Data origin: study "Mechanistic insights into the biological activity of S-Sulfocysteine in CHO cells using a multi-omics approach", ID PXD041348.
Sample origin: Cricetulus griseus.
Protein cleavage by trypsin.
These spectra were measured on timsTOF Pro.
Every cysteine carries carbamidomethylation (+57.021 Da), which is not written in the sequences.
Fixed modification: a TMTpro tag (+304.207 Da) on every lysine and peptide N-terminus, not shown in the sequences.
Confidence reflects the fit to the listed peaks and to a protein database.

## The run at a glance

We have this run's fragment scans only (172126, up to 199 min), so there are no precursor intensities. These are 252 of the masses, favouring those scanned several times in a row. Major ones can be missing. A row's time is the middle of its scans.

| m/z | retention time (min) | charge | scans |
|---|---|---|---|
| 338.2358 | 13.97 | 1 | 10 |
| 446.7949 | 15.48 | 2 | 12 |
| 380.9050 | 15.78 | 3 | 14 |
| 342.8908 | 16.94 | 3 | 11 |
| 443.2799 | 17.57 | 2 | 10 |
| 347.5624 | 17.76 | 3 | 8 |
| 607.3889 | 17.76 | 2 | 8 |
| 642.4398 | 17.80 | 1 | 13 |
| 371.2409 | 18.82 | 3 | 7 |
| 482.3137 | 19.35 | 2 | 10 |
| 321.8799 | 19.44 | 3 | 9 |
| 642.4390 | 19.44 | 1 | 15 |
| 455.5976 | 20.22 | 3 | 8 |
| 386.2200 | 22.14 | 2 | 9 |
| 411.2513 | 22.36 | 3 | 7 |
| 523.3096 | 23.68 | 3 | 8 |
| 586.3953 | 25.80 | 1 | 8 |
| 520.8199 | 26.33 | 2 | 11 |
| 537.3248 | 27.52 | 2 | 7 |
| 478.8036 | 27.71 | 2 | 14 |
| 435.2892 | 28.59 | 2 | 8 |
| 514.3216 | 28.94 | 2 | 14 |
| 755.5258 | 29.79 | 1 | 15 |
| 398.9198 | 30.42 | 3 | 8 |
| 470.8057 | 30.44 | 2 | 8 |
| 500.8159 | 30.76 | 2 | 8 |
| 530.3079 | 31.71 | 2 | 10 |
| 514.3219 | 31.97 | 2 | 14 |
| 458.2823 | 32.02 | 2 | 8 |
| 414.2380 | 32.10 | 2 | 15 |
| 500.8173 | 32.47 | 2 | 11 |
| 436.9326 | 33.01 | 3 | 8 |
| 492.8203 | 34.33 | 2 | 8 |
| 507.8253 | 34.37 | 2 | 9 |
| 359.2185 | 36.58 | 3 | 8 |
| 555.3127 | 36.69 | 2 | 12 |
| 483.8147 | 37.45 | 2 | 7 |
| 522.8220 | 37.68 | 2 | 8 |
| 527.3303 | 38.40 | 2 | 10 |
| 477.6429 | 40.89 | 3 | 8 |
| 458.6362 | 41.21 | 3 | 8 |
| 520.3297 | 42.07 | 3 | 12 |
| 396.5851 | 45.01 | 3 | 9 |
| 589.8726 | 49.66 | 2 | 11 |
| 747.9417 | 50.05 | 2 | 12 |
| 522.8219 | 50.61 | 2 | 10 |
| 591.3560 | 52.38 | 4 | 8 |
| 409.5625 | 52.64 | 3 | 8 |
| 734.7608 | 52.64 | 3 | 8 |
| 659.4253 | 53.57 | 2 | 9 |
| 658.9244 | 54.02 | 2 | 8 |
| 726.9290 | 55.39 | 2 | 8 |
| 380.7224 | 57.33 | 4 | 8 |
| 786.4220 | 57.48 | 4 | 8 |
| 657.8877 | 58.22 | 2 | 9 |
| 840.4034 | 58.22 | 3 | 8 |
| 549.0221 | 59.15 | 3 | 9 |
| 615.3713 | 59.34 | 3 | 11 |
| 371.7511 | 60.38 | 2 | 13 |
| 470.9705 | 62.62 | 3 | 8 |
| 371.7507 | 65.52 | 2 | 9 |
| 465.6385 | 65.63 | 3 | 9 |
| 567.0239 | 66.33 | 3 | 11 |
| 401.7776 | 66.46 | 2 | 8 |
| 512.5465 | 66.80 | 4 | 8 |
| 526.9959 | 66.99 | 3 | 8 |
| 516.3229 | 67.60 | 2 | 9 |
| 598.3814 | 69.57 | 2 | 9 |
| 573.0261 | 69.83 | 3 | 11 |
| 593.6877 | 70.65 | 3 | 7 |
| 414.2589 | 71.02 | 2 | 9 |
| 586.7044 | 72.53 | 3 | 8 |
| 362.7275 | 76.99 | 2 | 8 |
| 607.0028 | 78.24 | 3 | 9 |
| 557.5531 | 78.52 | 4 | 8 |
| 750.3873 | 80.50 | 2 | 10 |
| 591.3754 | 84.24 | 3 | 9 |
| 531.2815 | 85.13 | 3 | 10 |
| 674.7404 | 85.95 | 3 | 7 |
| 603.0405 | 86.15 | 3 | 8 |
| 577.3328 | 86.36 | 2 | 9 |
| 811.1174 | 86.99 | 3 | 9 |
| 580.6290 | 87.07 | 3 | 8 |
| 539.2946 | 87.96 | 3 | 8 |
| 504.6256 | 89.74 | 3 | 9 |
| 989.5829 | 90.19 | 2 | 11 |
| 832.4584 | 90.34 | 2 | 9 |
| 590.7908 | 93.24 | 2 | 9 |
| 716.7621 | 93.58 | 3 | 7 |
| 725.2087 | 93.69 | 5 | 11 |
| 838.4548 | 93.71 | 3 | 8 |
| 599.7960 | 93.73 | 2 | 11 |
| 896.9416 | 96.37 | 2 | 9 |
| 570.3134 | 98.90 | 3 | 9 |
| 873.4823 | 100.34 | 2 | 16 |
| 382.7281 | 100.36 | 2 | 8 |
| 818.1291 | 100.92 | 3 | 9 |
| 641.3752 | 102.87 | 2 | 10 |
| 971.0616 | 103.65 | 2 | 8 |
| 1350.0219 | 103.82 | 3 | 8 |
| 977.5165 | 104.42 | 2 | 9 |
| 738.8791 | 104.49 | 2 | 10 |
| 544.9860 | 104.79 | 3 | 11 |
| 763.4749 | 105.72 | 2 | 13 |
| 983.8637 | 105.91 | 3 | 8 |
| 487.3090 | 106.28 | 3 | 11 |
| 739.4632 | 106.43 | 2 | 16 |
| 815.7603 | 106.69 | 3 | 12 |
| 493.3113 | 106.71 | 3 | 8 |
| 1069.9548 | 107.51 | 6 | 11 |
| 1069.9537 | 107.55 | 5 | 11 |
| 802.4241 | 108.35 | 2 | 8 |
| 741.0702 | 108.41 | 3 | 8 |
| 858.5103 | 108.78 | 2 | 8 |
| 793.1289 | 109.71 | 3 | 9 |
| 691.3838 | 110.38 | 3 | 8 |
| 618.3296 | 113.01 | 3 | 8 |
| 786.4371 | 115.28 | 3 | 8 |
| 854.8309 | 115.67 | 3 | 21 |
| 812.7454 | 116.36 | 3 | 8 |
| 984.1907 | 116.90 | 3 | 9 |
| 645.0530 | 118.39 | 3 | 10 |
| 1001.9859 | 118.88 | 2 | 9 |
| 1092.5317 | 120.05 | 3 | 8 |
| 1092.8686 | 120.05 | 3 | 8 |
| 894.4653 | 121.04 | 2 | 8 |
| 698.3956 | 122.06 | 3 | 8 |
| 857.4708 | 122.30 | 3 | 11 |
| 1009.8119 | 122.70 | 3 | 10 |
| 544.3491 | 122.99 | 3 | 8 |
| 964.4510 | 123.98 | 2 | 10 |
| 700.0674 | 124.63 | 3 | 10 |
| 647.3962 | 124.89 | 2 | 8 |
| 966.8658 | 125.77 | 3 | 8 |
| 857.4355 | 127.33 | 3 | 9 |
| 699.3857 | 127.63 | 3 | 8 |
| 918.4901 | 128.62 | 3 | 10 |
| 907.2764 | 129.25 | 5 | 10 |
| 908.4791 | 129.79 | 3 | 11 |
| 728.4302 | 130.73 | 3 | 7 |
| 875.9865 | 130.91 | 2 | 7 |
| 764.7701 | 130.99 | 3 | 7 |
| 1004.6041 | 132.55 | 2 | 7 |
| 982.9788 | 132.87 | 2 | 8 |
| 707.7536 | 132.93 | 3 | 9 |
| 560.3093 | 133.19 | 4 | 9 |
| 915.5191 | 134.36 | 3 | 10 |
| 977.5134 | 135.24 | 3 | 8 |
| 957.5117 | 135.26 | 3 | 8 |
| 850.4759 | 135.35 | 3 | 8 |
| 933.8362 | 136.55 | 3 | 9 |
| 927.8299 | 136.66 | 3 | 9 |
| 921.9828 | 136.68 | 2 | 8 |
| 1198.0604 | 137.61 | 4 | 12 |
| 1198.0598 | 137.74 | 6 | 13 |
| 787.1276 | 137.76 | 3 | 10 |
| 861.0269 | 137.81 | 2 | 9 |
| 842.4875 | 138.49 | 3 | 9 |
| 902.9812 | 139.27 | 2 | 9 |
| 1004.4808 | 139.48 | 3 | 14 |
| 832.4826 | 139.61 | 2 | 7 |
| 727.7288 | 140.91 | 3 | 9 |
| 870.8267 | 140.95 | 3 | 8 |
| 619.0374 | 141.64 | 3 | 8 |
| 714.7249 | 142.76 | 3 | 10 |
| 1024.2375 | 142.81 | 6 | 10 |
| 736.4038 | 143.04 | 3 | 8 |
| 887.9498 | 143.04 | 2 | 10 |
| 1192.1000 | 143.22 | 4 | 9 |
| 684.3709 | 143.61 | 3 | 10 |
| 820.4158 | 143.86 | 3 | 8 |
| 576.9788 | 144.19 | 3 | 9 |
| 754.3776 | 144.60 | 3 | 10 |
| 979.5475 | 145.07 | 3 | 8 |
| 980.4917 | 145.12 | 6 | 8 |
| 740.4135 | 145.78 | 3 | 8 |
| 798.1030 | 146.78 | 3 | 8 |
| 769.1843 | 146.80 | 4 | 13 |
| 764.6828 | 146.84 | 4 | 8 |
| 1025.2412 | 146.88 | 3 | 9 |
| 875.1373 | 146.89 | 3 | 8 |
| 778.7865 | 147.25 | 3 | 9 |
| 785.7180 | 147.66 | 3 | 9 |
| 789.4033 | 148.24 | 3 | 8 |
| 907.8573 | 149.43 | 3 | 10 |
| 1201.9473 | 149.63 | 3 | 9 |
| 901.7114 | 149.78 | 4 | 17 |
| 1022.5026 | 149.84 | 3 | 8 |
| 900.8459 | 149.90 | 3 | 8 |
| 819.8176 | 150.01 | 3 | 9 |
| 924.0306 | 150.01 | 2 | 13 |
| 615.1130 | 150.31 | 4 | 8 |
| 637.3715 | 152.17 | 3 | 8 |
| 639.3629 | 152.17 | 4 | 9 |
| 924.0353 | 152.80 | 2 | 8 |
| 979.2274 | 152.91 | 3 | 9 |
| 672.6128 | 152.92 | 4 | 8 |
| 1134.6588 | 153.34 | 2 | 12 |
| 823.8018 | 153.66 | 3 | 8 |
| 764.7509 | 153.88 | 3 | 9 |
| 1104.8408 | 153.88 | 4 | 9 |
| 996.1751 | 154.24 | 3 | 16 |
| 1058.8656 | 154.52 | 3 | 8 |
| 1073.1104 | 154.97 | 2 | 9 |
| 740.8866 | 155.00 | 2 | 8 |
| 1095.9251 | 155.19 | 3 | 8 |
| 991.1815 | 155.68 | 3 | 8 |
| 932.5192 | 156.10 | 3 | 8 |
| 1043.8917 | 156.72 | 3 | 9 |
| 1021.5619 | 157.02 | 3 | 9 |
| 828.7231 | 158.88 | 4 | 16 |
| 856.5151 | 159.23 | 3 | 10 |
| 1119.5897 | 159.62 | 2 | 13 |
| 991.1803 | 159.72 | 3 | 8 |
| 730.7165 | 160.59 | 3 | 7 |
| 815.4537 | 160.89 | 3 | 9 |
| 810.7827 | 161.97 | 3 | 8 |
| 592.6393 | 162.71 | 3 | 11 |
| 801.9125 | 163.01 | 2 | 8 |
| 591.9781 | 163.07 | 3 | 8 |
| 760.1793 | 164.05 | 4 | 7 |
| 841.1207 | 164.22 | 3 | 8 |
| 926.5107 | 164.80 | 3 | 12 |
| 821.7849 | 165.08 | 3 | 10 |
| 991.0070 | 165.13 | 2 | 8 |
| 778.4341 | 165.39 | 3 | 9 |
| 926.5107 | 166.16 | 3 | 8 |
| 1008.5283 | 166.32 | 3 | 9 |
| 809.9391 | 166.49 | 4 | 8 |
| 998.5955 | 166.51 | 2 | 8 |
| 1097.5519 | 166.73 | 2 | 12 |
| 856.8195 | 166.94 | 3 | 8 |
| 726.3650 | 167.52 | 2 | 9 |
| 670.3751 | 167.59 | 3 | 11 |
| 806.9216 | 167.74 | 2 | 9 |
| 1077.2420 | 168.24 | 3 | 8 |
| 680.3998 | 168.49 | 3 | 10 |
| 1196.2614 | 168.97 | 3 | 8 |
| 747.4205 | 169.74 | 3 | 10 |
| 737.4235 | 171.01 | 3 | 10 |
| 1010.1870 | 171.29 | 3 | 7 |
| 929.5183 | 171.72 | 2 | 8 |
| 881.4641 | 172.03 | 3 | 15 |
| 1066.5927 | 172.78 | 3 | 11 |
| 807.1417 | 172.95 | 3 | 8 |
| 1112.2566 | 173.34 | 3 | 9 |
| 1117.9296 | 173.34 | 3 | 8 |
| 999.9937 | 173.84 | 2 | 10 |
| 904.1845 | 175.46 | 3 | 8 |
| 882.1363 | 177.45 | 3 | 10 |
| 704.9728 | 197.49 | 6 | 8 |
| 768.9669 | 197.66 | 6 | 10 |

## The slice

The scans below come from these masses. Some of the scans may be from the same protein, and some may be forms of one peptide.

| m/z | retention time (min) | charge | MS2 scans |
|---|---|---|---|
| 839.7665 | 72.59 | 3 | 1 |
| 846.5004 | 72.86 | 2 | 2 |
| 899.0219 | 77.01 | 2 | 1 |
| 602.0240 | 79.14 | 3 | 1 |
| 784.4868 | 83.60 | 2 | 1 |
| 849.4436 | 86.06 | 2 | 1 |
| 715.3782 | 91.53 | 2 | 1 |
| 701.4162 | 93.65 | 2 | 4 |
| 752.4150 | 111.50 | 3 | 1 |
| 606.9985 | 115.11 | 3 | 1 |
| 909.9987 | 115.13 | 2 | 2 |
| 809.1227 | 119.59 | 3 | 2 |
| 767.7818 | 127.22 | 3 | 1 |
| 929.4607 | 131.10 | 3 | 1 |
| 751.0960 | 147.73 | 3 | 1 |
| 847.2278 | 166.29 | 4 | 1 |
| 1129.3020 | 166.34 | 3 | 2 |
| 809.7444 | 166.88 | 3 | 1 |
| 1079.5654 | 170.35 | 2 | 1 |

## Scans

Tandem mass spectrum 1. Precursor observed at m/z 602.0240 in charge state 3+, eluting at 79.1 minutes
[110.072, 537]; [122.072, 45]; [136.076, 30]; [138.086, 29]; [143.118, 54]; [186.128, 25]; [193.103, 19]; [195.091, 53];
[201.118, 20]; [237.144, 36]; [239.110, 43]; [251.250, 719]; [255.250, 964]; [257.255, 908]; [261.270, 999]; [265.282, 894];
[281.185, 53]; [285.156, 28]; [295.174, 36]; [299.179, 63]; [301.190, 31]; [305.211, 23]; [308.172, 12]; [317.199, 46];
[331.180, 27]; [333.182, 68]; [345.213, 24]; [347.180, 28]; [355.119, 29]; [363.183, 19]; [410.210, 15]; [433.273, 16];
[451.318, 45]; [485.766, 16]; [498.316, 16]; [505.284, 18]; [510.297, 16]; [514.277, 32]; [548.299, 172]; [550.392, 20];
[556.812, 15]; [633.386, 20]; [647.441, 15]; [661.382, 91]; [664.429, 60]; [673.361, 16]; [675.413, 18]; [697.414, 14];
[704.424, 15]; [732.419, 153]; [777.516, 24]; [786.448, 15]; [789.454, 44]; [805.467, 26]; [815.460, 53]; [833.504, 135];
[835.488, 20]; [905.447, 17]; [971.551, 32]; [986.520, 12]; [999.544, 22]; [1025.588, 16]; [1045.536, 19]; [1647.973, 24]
Candidate peptides:
1. QDLATHGINVK (99%)
Protein: Probable cysteine--tRNA ligase, mitochondrial (Cars2, A0A9J7EUZ7)
Peak labels:
- 110.072: imm(H)
- 548.299: b2
- 732.419: b4
- 661.382: b3
- 664.429: y3
- 815.460: b5-H2O
- 451.318: y1
- 514.277: b7(2+)
- 777.516: y4
- 305.211: whole tag
- 550.392: y2
- 633.386: a3
- 433.273: b1
- 485.766: b6(2+)
- 704.424: a4

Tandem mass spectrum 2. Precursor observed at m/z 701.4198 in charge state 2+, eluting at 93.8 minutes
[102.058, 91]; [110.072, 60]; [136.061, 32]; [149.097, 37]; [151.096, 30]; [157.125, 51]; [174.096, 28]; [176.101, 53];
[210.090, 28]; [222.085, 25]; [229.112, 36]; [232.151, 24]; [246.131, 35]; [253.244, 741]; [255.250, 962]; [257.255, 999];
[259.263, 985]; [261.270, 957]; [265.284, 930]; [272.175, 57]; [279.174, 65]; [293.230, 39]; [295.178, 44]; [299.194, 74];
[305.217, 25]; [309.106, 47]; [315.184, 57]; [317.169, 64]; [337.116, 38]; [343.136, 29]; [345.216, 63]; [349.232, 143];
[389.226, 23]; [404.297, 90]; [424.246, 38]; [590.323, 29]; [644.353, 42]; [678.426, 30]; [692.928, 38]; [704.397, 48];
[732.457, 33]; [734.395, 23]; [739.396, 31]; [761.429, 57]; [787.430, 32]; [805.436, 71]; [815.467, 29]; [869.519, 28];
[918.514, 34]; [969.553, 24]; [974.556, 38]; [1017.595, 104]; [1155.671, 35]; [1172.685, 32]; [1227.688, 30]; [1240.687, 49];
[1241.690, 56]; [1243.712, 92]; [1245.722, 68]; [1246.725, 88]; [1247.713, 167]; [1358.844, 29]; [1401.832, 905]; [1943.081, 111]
Candidate peptides:
1. VEGNTLVIPR (90%)
Protein: Basement membrane-specific heparan sulfate proteoglycan core protein (Hspg2, A0A8C2N3A8)
Peak labels:
- 1401.832: prec
- 1017.595: b7
- 805.436: b5
- 272.175: y2
- 704.397: b4
- 918.514: b6
- 787.430: b5-H2O
- 869.519: y8
- 305.217: whole tag

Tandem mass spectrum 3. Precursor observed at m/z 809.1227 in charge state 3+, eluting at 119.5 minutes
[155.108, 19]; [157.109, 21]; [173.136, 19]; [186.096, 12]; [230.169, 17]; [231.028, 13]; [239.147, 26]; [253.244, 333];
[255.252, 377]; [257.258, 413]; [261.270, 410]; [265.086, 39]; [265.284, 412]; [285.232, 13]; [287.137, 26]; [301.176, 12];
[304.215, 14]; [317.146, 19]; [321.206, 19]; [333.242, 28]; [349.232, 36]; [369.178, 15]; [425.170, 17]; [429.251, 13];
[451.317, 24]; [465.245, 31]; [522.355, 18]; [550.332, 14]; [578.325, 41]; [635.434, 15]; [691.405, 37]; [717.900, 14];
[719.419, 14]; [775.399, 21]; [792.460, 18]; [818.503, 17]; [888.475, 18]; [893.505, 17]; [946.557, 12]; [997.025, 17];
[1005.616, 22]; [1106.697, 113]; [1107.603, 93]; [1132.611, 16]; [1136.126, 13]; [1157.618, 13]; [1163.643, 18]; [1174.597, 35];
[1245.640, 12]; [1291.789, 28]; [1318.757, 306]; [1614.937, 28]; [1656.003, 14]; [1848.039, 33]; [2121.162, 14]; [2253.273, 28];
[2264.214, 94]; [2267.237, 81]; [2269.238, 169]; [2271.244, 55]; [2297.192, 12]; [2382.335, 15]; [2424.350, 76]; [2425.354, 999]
Candidate peptides:
1. CILTTVDPDTGIIDRK (99%)
Protein: Mitochondrial amidoxime reducing component 2 (Mtarc2, A0A3L7HI52)
Peak labels:
- 2425.354: prec
- 1318.757: y9
- 1106.697: y7
- 1107.603: b7
- 578.325: b2
- 691.405: b3
- 1848.039: y14
- 465.245: b1
- 451.317: y1
- 792.460: b4
- 818.503: y4-NH3
- 893.505: b5
- 550.332: a2
- 304.215: y2(2+)

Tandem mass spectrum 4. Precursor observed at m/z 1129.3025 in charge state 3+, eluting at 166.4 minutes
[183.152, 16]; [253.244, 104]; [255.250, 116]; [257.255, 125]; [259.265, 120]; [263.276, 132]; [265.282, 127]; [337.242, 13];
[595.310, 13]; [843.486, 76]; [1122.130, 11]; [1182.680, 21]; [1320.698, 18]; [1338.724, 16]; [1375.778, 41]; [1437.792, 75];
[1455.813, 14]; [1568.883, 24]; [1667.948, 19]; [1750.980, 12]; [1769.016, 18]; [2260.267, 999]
Candidate peptides:
1. VEGGPVPLESSVLVTIEPAGSGPALGVTPPVR (60%)
Protein: Basement membrane-specific heparan sulfate proteoglycan core protein (Hspg2, A0A8C2N3A8), if the peptide is right
Peak labels:
- 843.486: b6
- 1437.792: b12-H2O
- 1375.778: y15
- 1568.883: b13
- 1182.680: b9
- 1667.948: b14
- 1769.016: b15
- 1338.724: b11-H2O
- 1455.813: b12
- 1750.980: b15-H2O

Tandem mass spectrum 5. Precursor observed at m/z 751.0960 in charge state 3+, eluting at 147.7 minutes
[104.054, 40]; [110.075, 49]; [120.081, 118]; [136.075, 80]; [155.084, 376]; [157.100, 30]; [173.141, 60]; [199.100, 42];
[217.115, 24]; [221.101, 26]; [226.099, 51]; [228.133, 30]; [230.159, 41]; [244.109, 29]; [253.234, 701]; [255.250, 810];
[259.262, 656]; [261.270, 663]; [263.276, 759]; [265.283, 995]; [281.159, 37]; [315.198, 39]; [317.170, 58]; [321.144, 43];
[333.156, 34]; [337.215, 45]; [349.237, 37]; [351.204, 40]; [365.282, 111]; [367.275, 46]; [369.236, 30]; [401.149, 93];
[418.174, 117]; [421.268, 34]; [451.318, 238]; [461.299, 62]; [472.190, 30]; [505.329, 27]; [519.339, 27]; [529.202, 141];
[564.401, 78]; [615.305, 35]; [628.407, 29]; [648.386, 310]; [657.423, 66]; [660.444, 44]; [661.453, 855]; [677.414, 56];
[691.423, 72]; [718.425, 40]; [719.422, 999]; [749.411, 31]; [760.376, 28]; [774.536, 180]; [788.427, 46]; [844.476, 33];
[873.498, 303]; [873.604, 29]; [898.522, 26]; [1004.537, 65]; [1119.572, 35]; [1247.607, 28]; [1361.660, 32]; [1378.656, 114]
Candidate peptides:
1. TLEAPGMDQMVLPIK (99%)
Protein: Mitochondrial amidoxime reducing component 2 (Mtarc2, A0A3L7HI52)
Peak labels:
- 719.422: b4
- 661.453: y3
- 648.386: b3
- 873.498: b6
- 451.318: y1
- 774.536: y4
- 529.202: int PGMDQ
- 1378.656: b10
- 401.149: int PGMD
- 564.401: y2
- 691.423: a4
- 1004.537: b7
- 104.054: imm(M)
- 873.604: y5
- 519.339: b2

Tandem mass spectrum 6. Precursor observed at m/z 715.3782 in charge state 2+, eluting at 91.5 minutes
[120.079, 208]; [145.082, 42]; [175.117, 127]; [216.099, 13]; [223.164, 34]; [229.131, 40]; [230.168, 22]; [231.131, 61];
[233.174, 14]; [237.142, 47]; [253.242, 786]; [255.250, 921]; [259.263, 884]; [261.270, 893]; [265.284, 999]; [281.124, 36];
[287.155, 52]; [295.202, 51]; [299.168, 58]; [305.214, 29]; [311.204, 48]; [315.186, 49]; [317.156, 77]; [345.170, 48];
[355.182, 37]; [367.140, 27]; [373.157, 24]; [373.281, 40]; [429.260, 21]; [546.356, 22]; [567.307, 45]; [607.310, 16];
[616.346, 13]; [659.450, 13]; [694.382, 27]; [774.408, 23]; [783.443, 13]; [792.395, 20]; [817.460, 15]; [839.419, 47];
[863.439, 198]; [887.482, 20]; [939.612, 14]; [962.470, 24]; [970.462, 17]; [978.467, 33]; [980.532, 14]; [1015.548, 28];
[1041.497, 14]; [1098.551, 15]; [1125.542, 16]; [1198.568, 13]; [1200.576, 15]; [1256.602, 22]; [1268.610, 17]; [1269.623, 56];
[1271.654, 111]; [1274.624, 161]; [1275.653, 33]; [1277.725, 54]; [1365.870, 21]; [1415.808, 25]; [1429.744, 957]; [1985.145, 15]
Candidate peptides:
1. FDAGSGMATIR (90%)
Protein: Basement membrane-specific heparan sulfate proteoglycan core protein (Hspg2, A0A8C2N3A8)
Peak labels:
- 1429.744: prec
- 120.079: imm(F)
- 863.439: y9
- 175.117: y1
- 839.419: b6
- 567.307: b2
- 978.467: y10
- 305.214: whole tag
- 792.395: y8
- 970.462: b7
- 1041.497: b8

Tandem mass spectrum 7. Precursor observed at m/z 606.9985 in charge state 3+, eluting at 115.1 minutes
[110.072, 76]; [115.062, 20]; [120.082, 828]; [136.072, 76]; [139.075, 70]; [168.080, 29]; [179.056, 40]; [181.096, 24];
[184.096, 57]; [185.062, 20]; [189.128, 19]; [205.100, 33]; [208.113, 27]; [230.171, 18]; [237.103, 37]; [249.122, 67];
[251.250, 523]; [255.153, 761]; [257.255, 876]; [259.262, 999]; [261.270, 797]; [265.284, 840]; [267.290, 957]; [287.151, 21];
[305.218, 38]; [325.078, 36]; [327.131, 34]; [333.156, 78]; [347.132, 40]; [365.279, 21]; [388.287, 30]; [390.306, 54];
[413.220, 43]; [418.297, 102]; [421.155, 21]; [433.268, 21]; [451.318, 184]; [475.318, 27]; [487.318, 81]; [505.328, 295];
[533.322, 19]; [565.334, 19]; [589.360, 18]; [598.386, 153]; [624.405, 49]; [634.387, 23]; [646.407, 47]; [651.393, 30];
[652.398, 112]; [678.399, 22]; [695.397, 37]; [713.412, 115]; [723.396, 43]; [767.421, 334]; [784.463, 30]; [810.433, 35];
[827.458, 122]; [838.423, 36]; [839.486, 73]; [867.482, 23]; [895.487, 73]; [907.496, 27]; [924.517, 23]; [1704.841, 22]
Candidate peptides:
1. LSFDQPNDFK (99%)
Protein: Basement membrane-specific heparan sulfate proteoglycan core protein (Hspg2, A0A8C2N3A8)
Peak labels:
- 120.082: imm(F)
- 767.421: b4
- 505.328: b2
- 451.318: y1
- 598.386: y2
- 827.458: y4
- 713.412: y3
- 652.398: b3
- 418.297: b1
- 487.318: b2-H2O
- 895.487: b5
- 390.306: a1
- 624.405: a3
- 695.397: y3-H2O
- 810.433: y4-NH3
- 327.131: int PND
- 867.482: a5
- 634.387: b3-H2O
- 924.517: y5

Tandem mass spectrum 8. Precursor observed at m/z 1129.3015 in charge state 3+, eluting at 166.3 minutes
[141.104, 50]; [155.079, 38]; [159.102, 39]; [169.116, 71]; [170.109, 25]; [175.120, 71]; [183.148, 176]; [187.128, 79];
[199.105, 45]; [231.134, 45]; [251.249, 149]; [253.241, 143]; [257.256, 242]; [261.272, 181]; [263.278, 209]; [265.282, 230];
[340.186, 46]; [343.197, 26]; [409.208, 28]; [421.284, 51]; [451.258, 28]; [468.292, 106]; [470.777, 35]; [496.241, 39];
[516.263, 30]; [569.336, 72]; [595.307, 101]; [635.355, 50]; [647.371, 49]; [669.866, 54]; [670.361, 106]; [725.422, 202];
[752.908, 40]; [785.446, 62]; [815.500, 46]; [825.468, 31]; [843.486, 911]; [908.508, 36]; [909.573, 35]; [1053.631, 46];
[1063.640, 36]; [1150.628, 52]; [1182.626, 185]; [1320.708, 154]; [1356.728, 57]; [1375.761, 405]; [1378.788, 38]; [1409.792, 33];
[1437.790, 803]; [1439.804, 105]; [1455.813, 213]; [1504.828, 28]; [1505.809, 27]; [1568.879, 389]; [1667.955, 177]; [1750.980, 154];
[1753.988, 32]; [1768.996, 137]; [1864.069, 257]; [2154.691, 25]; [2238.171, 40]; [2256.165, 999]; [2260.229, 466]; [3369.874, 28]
Candidate peptides:
1. VEGGPVPLESSVLVTIEPAGSGPALGVTPPVR (90%)
Protein: Basement membrane-specific heparan sulfate proteoglycan core protein (Hspg2, A0A8C2N3A8)
Peak labels:
- 843.486: b6
- 1437.790: b12-H2O
- 1375.761: y15
- 1568.879: b13
- 1864.069: b16-H2O
- 1455.813: b12
- 725.422: y7
- 1667.955: b14
- 1750.980: b15-H2O
- 1768.996: b15
- 468.292: y4
- 569.336: y5
- 175.120: y1
- 1356.728: b11
- 647.371: b4
- 1053.631: b8
- 340.186: int PLE
- 752.908: y16(2+)
- 1063.640: y11
- 825.468: b6-H2O
- 451.258: y4-NH3
- 1504.828: y16

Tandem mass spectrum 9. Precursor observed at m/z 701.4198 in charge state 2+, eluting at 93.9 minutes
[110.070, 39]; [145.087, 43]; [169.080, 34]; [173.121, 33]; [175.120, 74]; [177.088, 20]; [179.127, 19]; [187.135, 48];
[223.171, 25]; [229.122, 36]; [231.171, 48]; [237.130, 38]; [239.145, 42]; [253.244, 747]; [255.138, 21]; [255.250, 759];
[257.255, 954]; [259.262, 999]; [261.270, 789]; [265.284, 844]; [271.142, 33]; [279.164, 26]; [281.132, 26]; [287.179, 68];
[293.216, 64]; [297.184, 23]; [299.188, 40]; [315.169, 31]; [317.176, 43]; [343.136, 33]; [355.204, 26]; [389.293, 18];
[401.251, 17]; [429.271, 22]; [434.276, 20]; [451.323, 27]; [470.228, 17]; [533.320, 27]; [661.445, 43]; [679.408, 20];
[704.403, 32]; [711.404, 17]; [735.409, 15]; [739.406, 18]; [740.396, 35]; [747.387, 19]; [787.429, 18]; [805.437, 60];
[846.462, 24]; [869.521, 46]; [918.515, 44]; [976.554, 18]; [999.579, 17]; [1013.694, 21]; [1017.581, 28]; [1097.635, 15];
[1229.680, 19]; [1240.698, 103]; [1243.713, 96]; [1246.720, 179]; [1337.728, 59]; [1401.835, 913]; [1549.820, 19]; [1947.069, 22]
Same precursor as scan 2 and at about the same time. The peaks in common include scan 2's b4, b5, b6, b7 and y8.
Candidate peptides:
1. VEGNTLVIPR (90%)
Protein: Basement membrane-specific heparan sulfate proteoglycan core protein (Hspg2, A0A8C2N3A8)
Peak labels:
- 1401.835: prec
- 175.120: y1
- 805.437: b5
- 869.521: y8
- 918.515: b6
- 704.403: b4
- 1017.581: b7
- 533.320: b2
- 787.429: b5-H2O
- 999.579: b7-H2O

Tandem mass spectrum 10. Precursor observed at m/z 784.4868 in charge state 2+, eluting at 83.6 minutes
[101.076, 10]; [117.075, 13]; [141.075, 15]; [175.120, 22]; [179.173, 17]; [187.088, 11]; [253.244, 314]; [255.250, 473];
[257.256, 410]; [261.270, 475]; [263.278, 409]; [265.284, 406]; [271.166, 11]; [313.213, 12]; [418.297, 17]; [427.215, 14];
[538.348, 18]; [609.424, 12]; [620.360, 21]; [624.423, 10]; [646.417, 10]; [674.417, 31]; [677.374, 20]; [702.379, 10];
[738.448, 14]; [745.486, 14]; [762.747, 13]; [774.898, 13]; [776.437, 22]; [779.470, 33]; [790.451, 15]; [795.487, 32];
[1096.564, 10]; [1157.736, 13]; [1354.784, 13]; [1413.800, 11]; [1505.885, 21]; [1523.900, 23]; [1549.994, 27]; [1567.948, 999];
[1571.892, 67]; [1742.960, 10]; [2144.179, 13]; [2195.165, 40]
Candidate peptides:
1. LQQVGTVSK (90%)
Protein: Mitochondrial amidoxime reducing component 2 (Mtarc2, A0A3L7HI52)
Peak labels:
- 795.487: y5
- 674.417: b3
- 538.348: y2
- 418.297: b1
- 646.417: a3

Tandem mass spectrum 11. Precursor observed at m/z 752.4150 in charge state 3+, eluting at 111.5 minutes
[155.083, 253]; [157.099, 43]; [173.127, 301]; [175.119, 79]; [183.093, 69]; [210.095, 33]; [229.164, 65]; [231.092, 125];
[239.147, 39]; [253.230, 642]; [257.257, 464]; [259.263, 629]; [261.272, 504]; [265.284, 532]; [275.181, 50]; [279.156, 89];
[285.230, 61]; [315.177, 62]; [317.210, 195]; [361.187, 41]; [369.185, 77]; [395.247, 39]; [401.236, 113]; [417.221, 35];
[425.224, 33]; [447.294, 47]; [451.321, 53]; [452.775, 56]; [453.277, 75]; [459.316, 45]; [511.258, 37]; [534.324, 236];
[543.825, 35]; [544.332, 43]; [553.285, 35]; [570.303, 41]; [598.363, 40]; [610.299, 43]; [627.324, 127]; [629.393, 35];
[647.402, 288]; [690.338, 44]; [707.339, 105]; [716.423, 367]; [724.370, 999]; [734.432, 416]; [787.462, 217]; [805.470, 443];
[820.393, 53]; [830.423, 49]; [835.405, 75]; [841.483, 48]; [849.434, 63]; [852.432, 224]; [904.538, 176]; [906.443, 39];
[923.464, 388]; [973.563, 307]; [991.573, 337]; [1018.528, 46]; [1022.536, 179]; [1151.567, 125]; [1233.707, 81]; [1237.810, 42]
Candidate peptides:
1. AASISAVSLEVAQPGPSGGPR (99%)
Protein: Basement membrane-specific heparan sulfate proteoglycan core protein (Hspg2, A0A8C2N3A8)
Peak labels:
- 724.370: y8
- 805.470: b6
- 734.432: b5
- 923.464: y10
- 716.423: b5-H2O
- 991.573: b8
- 973.563: b8-H2O
- 647.402: b4
- 155.083: int PG
- 534.324: b3
- 852.432: y9
- 787.462: b6-H2O
- 1022.536: y11
- 904.538: b7
- 627.324: y7
- 1151.567: y12
- 707.339: y8-NH3
- 1233.707: b10
- 175.119: y1
- 369.185: y4-NH3
- 835.405: y9-NH3
- 447.294: b2
- 610.299: y7-NH3
- 570.303: y6
- 906.443: y10-NH3
- 629.393: b4-H2O

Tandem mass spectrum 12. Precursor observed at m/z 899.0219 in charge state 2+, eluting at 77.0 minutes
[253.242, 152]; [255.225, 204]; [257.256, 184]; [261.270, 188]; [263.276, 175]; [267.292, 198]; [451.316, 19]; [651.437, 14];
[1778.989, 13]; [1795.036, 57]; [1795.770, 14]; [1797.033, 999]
Candidate peptides:
1. AGNGQEATITVK (60%)
Protein: Basement membrane-specific heparan sulfate proteoglycan core protein (Hspg2, A0A8C2N3A8), if the peptide is right
Peak labels:
- 1797.033: prec
- 451.316: y1
- 651.437: y3

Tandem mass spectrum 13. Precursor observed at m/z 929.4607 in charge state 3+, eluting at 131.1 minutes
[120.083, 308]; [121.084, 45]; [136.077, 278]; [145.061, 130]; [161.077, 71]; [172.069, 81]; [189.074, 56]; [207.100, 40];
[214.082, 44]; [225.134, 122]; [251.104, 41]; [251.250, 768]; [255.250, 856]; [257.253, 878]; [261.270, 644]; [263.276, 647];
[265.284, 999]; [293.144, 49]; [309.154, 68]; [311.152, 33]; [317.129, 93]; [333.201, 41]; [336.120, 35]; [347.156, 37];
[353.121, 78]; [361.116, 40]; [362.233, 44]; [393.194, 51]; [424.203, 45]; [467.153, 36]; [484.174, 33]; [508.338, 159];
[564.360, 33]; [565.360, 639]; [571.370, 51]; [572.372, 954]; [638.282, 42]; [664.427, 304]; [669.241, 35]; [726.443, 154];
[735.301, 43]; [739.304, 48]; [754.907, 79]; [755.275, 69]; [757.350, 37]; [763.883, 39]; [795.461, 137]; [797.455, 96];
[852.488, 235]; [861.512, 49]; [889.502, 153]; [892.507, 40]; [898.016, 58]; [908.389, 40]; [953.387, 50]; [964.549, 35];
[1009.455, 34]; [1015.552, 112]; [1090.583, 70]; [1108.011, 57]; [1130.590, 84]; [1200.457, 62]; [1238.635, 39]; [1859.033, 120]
Candidate peptides:
1. GPIPGYGSGFSSGGMDYGMVGGK (99%)
Protein: Trinucleotide repeat-containing gene 6B protein isoform X1 (Tnrc6b, A0A9J7FHZ6)
Peak labels:
- 572.372: b3
- 565.360: y3
- 120.083: imm(F)
- 664.427: y4
- 136.077: imm(Y)
- 852.488: y6
- 508.338: y2
- 726.443: b5
- 889.502: b6
- 795.461: y5
- 1015.552: y7
- 1130.590: y8
- 1090.583: b9
- 1108.011: y20(2+)
- 861.512: a6
- 362.233: b1
- 361.116: int GGMD
- 336.120: int DYG

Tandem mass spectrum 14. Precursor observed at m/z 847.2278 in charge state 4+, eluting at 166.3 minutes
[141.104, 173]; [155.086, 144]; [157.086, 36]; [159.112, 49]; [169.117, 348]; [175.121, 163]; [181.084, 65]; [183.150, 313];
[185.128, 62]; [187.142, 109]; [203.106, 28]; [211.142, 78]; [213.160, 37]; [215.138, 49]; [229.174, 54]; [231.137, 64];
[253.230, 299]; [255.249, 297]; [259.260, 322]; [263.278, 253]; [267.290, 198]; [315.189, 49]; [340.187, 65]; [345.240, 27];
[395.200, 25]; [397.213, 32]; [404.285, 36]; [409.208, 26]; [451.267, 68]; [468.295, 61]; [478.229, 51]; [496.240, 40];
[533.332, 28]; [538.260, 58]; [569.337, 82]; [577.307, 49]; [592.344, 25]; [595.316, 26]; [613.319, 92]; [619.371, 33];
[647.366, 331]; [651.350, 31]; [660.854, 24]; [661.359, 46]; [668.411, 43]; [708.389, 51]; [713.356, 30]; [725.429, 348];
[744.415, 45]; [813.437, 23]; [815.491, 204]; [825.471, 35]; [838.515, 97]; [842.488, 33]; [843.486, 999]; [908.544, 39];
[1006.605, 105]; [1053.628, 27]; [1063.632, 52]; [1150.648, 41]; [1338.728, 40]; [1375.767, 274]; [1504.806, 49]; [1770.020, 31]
Same neutral mass as scan 8, at another charge and at about the same time. Shared peaks include scan 8's b8, y1, y4, y5, y7, y11, y15 and y16.
Candidate peptides:
1. VEGGPVPLESSVLVTIEPAGSGPALGVTPPVR (99%)
Protein: Basement membrane-specific heparan sulfate proteoglycan core protein (Hspg2, A0A8C2N3A8)
Peak labels:
- 843.486: b6
- 725.429: y7
- 647.366: b4
- 183.150: int PL-CO
- 1375.767: y15
- 815.491: a6
- 175.121: y1
- 1006.605: y10
- 838.515: y8
- 613.319: int PLESSV
- 569.337: y5
- 211.142: int PL
- 451.267: y4-NH3
- 340.187: int PLE
- 185.128: int AL
- 468.295: y4
- 1063.632: y11
- 215.138: int TI
- 1504.806: y16
- 744.415: b5
- 668.411: y6
- 1150.648: y12
- 1338.728: b11-H2O
- 213.160: int VL
- 404.285: b1
- 825.471: b6-H2O
- 619.371: a4
- 533.332: b2
- 1053.628: b8

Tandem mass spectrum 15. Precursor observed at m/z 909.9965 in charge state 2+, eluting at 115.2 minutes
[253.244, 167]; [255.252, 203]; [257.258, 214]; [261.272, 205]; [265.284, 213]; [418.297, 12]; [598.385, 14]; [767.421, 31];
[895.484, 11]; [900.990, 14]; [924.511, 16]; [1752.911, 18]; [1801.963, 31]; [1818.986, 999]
Same neutral mass as scan 7, in a different charge state and at about the same time. Shared peaks include scan 7's b1, b4, b5, y2 and y5.
Candidate peptides:
1. LSFDQPNDFK (90%)
Protein: Basement membrane-specific heparan sulfate proteoglycan core protein (Hspg2, A0A8C2N3A8)
Peak labels:
- 1818.986: prec
- 767.421: b4
- 924.511: y5
- 598.385: y2
- 900.990: prec-H2O(2+)
- 418.297: b1
- 895.484: b5

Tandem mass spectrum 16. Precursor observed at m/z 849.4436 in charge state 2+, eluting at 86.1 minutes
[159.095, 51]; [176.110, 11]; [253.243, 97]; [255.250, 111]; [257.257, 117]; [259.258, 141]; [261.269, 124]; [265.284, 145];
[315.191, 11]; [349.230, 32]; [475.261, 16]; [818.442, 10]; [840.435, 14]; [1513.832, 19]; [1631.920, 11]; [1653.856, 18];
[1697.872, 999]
Candidate peptides:
1. IASASTWSDGGSVR (60%)
Protein: Trinucleotide repeat-containing gene 6B protein isoform X1 (Tnrc6b, A0A9J7FHZ6), if the peptide is right
Peak labels:
- 1697.872: prec
- 475.261: y5
- 840.435: prec-H2O(2+)

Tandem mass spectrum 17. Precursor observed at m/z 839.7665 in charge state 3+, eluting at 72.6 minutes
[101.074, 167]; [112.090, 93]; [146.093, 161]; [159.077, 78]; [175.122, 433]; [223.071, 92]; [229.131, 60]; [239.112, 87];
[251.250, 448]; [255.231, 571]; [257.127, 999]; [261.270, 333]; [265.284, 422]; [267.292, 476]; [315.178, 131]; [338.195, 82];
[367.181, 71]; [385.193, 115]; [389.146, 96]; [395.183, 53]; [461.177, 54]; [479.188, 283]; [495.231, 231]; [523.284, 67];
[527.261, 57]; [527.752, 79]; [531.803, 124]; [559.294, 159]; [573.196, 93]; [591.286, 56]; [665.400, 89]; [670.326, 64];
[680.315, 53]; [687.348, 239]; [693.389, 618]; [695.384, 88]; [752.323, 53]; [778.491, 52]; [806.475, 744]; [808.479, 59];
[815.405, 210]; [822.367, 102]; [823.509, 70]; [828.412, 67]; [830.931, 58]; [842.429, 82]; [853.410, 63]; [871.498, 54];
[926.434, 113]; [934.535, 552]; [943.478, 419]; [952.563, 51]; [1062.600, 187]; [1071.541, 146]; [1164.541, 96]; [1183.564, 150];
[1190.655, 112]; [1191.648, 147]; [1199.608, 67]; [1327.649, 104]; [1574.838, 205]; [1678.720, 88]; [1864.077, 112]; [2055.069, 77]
Candidate peptides:
1. MVSALQQQQQQQQQQQQR (99%)
Protein: Trinucleotide repeat-containing gene 6B protein isoform X1 (Tnrc6b, A0A9J7FHZ6)
Peak labels:
- 806.475: b5
- 693.389: b4
- 934.535: b6
- 175.122: y1
- 943.478: y7
- 687.348: y5
- 815.405: y6
- 1574.838: b11
- 1062.600: b7
- 559.294: y4
- 1191.648: b8+i
- 1071.541: y8
- 926.434: y7-NH3
- 1190.655: b8
- 1327.649: y10
- 665.400: a4
- 527.752: y8-NH3(2+)
- 1199.608: y9
- 670.326: y5-NH3

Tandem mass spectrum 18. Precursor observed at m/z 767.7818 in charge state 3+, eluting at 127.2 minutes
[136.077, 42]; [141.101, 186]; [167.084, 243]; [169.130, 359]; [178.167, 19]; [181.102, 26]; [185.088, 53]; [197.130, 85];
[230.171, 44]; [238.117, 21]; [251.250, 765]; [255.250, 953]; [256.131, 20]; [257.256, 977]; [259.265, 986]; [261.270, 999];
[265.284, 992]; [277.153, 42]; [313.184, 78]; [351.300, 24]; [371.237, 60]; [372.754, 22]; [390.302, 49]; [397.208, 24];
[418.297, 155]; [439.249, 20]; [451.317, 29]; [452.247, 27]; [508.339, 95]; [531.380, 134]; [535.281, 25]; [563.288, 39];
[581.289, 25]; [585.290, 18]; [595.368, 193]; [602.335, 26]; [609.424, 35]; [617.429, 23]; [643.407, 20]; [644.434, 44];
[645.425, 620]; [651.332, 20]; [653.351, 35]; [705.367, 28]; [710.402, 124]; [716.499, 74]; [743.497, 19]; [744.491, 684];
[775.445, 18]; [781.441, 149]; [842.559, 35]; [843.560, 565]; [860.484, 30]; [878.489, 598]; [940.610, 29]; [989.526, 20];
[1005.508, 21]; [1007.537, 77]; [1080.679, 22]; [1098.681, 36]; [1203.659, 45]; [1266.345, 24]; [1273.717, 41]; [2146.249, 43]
Candidate peptides:
1. LINVVPSAPVEPADSGK (99%)
Protein: Probable cysteine--tRNA ligase, mitochondrial (Cars2, A0A9J7EUZ7)
Peak labels:
- 744.491: b4
- 645.425: b3
- 878.489: y6
- 843.560: b5
- 595.368: y3
- 418.297: b1
- 781.441: y5
- 531.380: b2
- 710.402: y4
- 508.339: y2
- 313.184: int NVV
- 1007.537: y7
- 716.499: a4
- 390.302: a1
- 1203.659: y9
- 1098.681: b8
- 860.484: y6-H2O
- 940.610: b6
- 451.317: y1
- 452.247: int PSAPV
- 602.335: y9(2+)
- 581.289: int PSAPVE
- 397.208: int APVE
- 617.429: a3
- 1080.679: b8-H2O
- 989.526: y7-H2O

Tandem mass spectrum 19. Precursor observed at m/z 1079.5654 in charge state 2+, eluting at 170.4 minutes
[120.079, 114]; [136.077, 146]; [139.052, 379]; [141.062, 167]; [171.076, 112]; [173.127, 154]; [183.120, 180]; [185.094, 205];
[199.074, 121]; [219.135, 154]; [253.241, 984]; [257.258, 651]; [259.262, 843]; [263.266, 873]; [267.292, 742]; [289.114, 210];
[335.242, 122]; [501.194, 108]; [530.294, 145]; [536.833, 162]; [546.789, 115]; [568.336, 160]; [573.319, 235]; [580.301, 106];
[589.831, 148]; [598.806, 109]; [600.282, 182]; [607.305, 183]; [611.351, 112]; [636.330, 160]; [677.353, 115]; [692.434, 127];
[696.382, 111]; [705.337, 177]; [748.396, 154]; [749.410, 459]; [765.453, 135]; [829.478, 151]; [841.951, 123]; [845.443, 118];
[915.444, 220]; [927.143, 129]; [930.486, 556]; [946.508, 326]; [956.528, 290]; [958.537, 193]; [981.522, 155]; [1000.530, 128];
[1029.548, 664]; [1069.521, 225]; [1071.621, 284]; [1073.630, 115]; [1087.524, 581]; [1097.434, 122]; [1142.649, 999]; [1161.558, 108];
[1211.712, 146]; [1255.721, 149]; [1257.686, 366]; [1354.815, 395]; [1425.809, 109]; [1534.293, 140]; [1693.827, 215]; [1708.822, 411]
Candidate peptides:
1. MGSPAPLLPGDLLGGGSDSI (90%)
Protein: Trinucleotide repeat-containing gene 6B protein isoform X1 (Tnrc6b, A0A9J7FHZ6)
Peak labels:
- 1087.524: y12
- 1071.621: b8
- 1069.521: y12-H2O
- 915.444: y10-H2O
- 958.537: b7
- 705.337: y8
- 219.135: y2
- 748.396: b5
- 845.443: b6
- 677.353: b4
- 580.301: b3
Probable second peptide in the scan: GPEDQVVLLVAVPDFSSTQTACLVNLR, charge 3, m/z 1078.25; its peaks: b6 930.486, y8 946.508, b7 1029.548, b9 1255.721, y15 1708.822

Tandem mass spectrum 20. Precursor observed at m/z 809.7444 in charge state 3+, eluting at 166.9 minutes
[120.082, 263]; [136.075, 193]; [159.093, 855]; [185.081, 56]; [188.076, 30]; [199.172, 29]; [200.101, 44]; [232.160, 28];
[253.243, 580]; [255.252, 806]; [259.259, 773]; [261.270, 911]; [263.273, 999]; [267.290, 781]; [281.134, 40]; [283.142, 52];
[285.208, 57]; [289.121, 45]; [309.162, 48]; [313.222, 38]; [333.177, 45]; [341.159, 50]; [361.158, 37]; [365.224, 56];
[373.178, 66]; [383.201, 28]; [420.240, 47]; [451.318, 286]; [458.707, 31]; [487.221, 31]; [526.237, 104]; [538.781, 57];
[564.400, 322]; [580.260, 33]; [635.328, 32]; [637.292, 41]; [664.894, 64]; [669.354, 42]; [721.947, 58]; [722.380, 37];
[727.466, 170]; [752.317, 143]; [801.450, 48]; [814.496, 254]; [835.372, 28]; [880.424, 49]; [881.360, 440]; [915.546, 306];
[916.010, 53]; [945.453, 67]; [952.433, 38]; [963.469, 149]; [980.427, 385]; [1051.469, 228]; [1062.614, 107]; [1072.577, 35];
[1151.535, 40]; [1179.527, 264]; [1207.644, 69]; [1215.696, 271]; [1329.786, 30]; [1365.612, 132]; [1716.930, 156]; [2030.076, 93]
Candidate peptides:
1. DCGDEVAQWFTSYLK (99%)
Protein: Mitochondrial amidoxime reducing component 2 (Mtarc2, A0A3L7HI52)
Peak labels:
- 159.093: imm(W)
- 881.360: b5
- 980.427: b6
- 564.400: y2
- 915.546: y5
- 451.318: y1
- 1179.527: b8
- 120.082: imm(F)
- 814.496: y4
- 1051.469: b7
- 136.075: imm(Y)
- 727.466: y3
- 752.317: b4
- 1365.612: b9
- 1062.614: y6
- 420.240: b1
- 637.292: b3
- 1151.535: a8
- 952.433: a6

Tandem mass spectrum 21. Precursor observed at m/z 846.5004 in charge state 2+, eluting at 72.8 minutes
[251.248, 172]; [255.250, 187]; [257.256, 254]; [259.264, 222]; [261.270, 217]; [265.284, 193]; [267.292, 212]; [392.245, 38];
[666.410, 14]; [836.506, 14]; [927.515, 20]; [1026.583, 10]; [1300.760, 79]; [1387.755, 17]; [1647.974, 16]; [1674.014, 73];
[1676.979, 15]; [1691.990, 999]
Candidate peptides:
1. SPGPNVAVNTK (90%)
Protein: Basement membrane-specific heparan sulfate proteoglycan core protein (Hspg2, A0A8C2N3A8)
Peak labels:
- 1691.990: prec
- 1300.760: y10
- 392.245: b1
- 927.515: b7
- 666.410: y3
- 836.506: y5
- 1026.583: b8

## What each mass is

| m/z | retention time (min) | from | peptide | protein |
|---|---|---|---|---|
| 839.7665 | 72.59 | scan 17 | MVSALQQQQQQQQQQQQR | Tnrc6b |
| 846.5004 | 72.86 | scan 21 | SPGPNVAVNTK | Hspg2 |
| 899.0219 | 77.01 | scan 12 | AGNGQEATITVK (uncertain) | Hspg2, if the peptide is right |
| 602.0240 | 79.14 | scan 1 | QDLATHGINVK | Cars2 |
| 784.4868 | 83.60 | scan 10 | LQQVGTVSK | Mtarc2 |
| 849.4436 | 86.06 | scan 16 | IASASTWSDGGSVR (uncertain) | Tnrc6b, if the peptide is right |
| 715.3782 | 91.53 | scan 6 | FDAGSGMATIR | Hspg2 |
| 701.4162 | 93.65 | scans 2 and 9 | VEGNTLVIPR | Hspg2 |
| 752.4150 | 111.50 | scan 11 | AASISAVSLEVAQPGPSGGPR | Hspg2 |
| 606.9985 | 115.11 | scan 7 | LSFDQPNDFK | Hspg2 |
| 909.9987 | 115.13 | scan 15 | LSFDQPNDFK | Hspg2 |
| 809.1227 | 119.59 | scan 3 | CILTTVDPDTGIIDRK | Mtarc2 |
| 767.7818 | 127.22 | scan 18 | LINVVPSAPVEPADSGK | Cars2 |
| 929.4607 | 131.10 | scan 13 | GPIPGYGSGFSSGGMDYGMVGGK | Tnrc6b |
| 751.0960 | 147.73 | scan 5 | TLEAPGMDQMVLPIK | Mtarc2 |
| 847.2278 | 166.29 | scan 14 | VEGGPVPLESSVLVTIEPAGSGPALGVTPPVR | Hspg2 |
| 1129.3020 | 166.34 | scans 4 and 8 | VEGGPVPLESSVLVTIEPAGSGPALGVTPPVR | Hspg2 |
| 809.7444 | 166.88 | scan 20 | DCGDEVAQWFTSYLK | Mtarc2 |
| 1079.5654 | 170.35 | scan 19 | MGSPAPLLPGDLLGGGSDSI | Tnrc6b |

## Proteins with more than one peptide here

- Scans 1 and 18: 2 peptides of Probable cysteine--tRNA ligase, mitochondrial (Cars2, A0A9J7EUZ7). These scans cover residues 202-218 and 526-536 of its 559 residues.
- Scans 2, 6, 7, 8, 9, 11, 14, 15 and 21: 6 peptides of Basement membrane-specific heparan sulfate proteoglycan core protein (Hspg2, A0A8C2N3A8). These scans cover residues 542-551, 1503-1523, 2409-2440, 3256-3265, 3735-3745 and 4316-4326 of its 4388 residues. Scans 4 and 12 may belong here too.
- Scans 3, 5, 10 and 20: 4 peptides of Mitochondrial amidoxime reducing component 2 (Mtarc2, A0A3L7HI52). These scans cover residues 51-59, 124-138, 159-173 and 274-289 of its 338 residues.
- Scans 13, 17 and 19: 3 peptides of Trinucleotide repeat-containing gene 6B protein isoform X1 (Tnrc6b, A0A9J7FHZ6). These scans cover residues 1298-1315, 1352-1374 and 1800-1819 of its 1819 residues. Scan 16 may belong here too.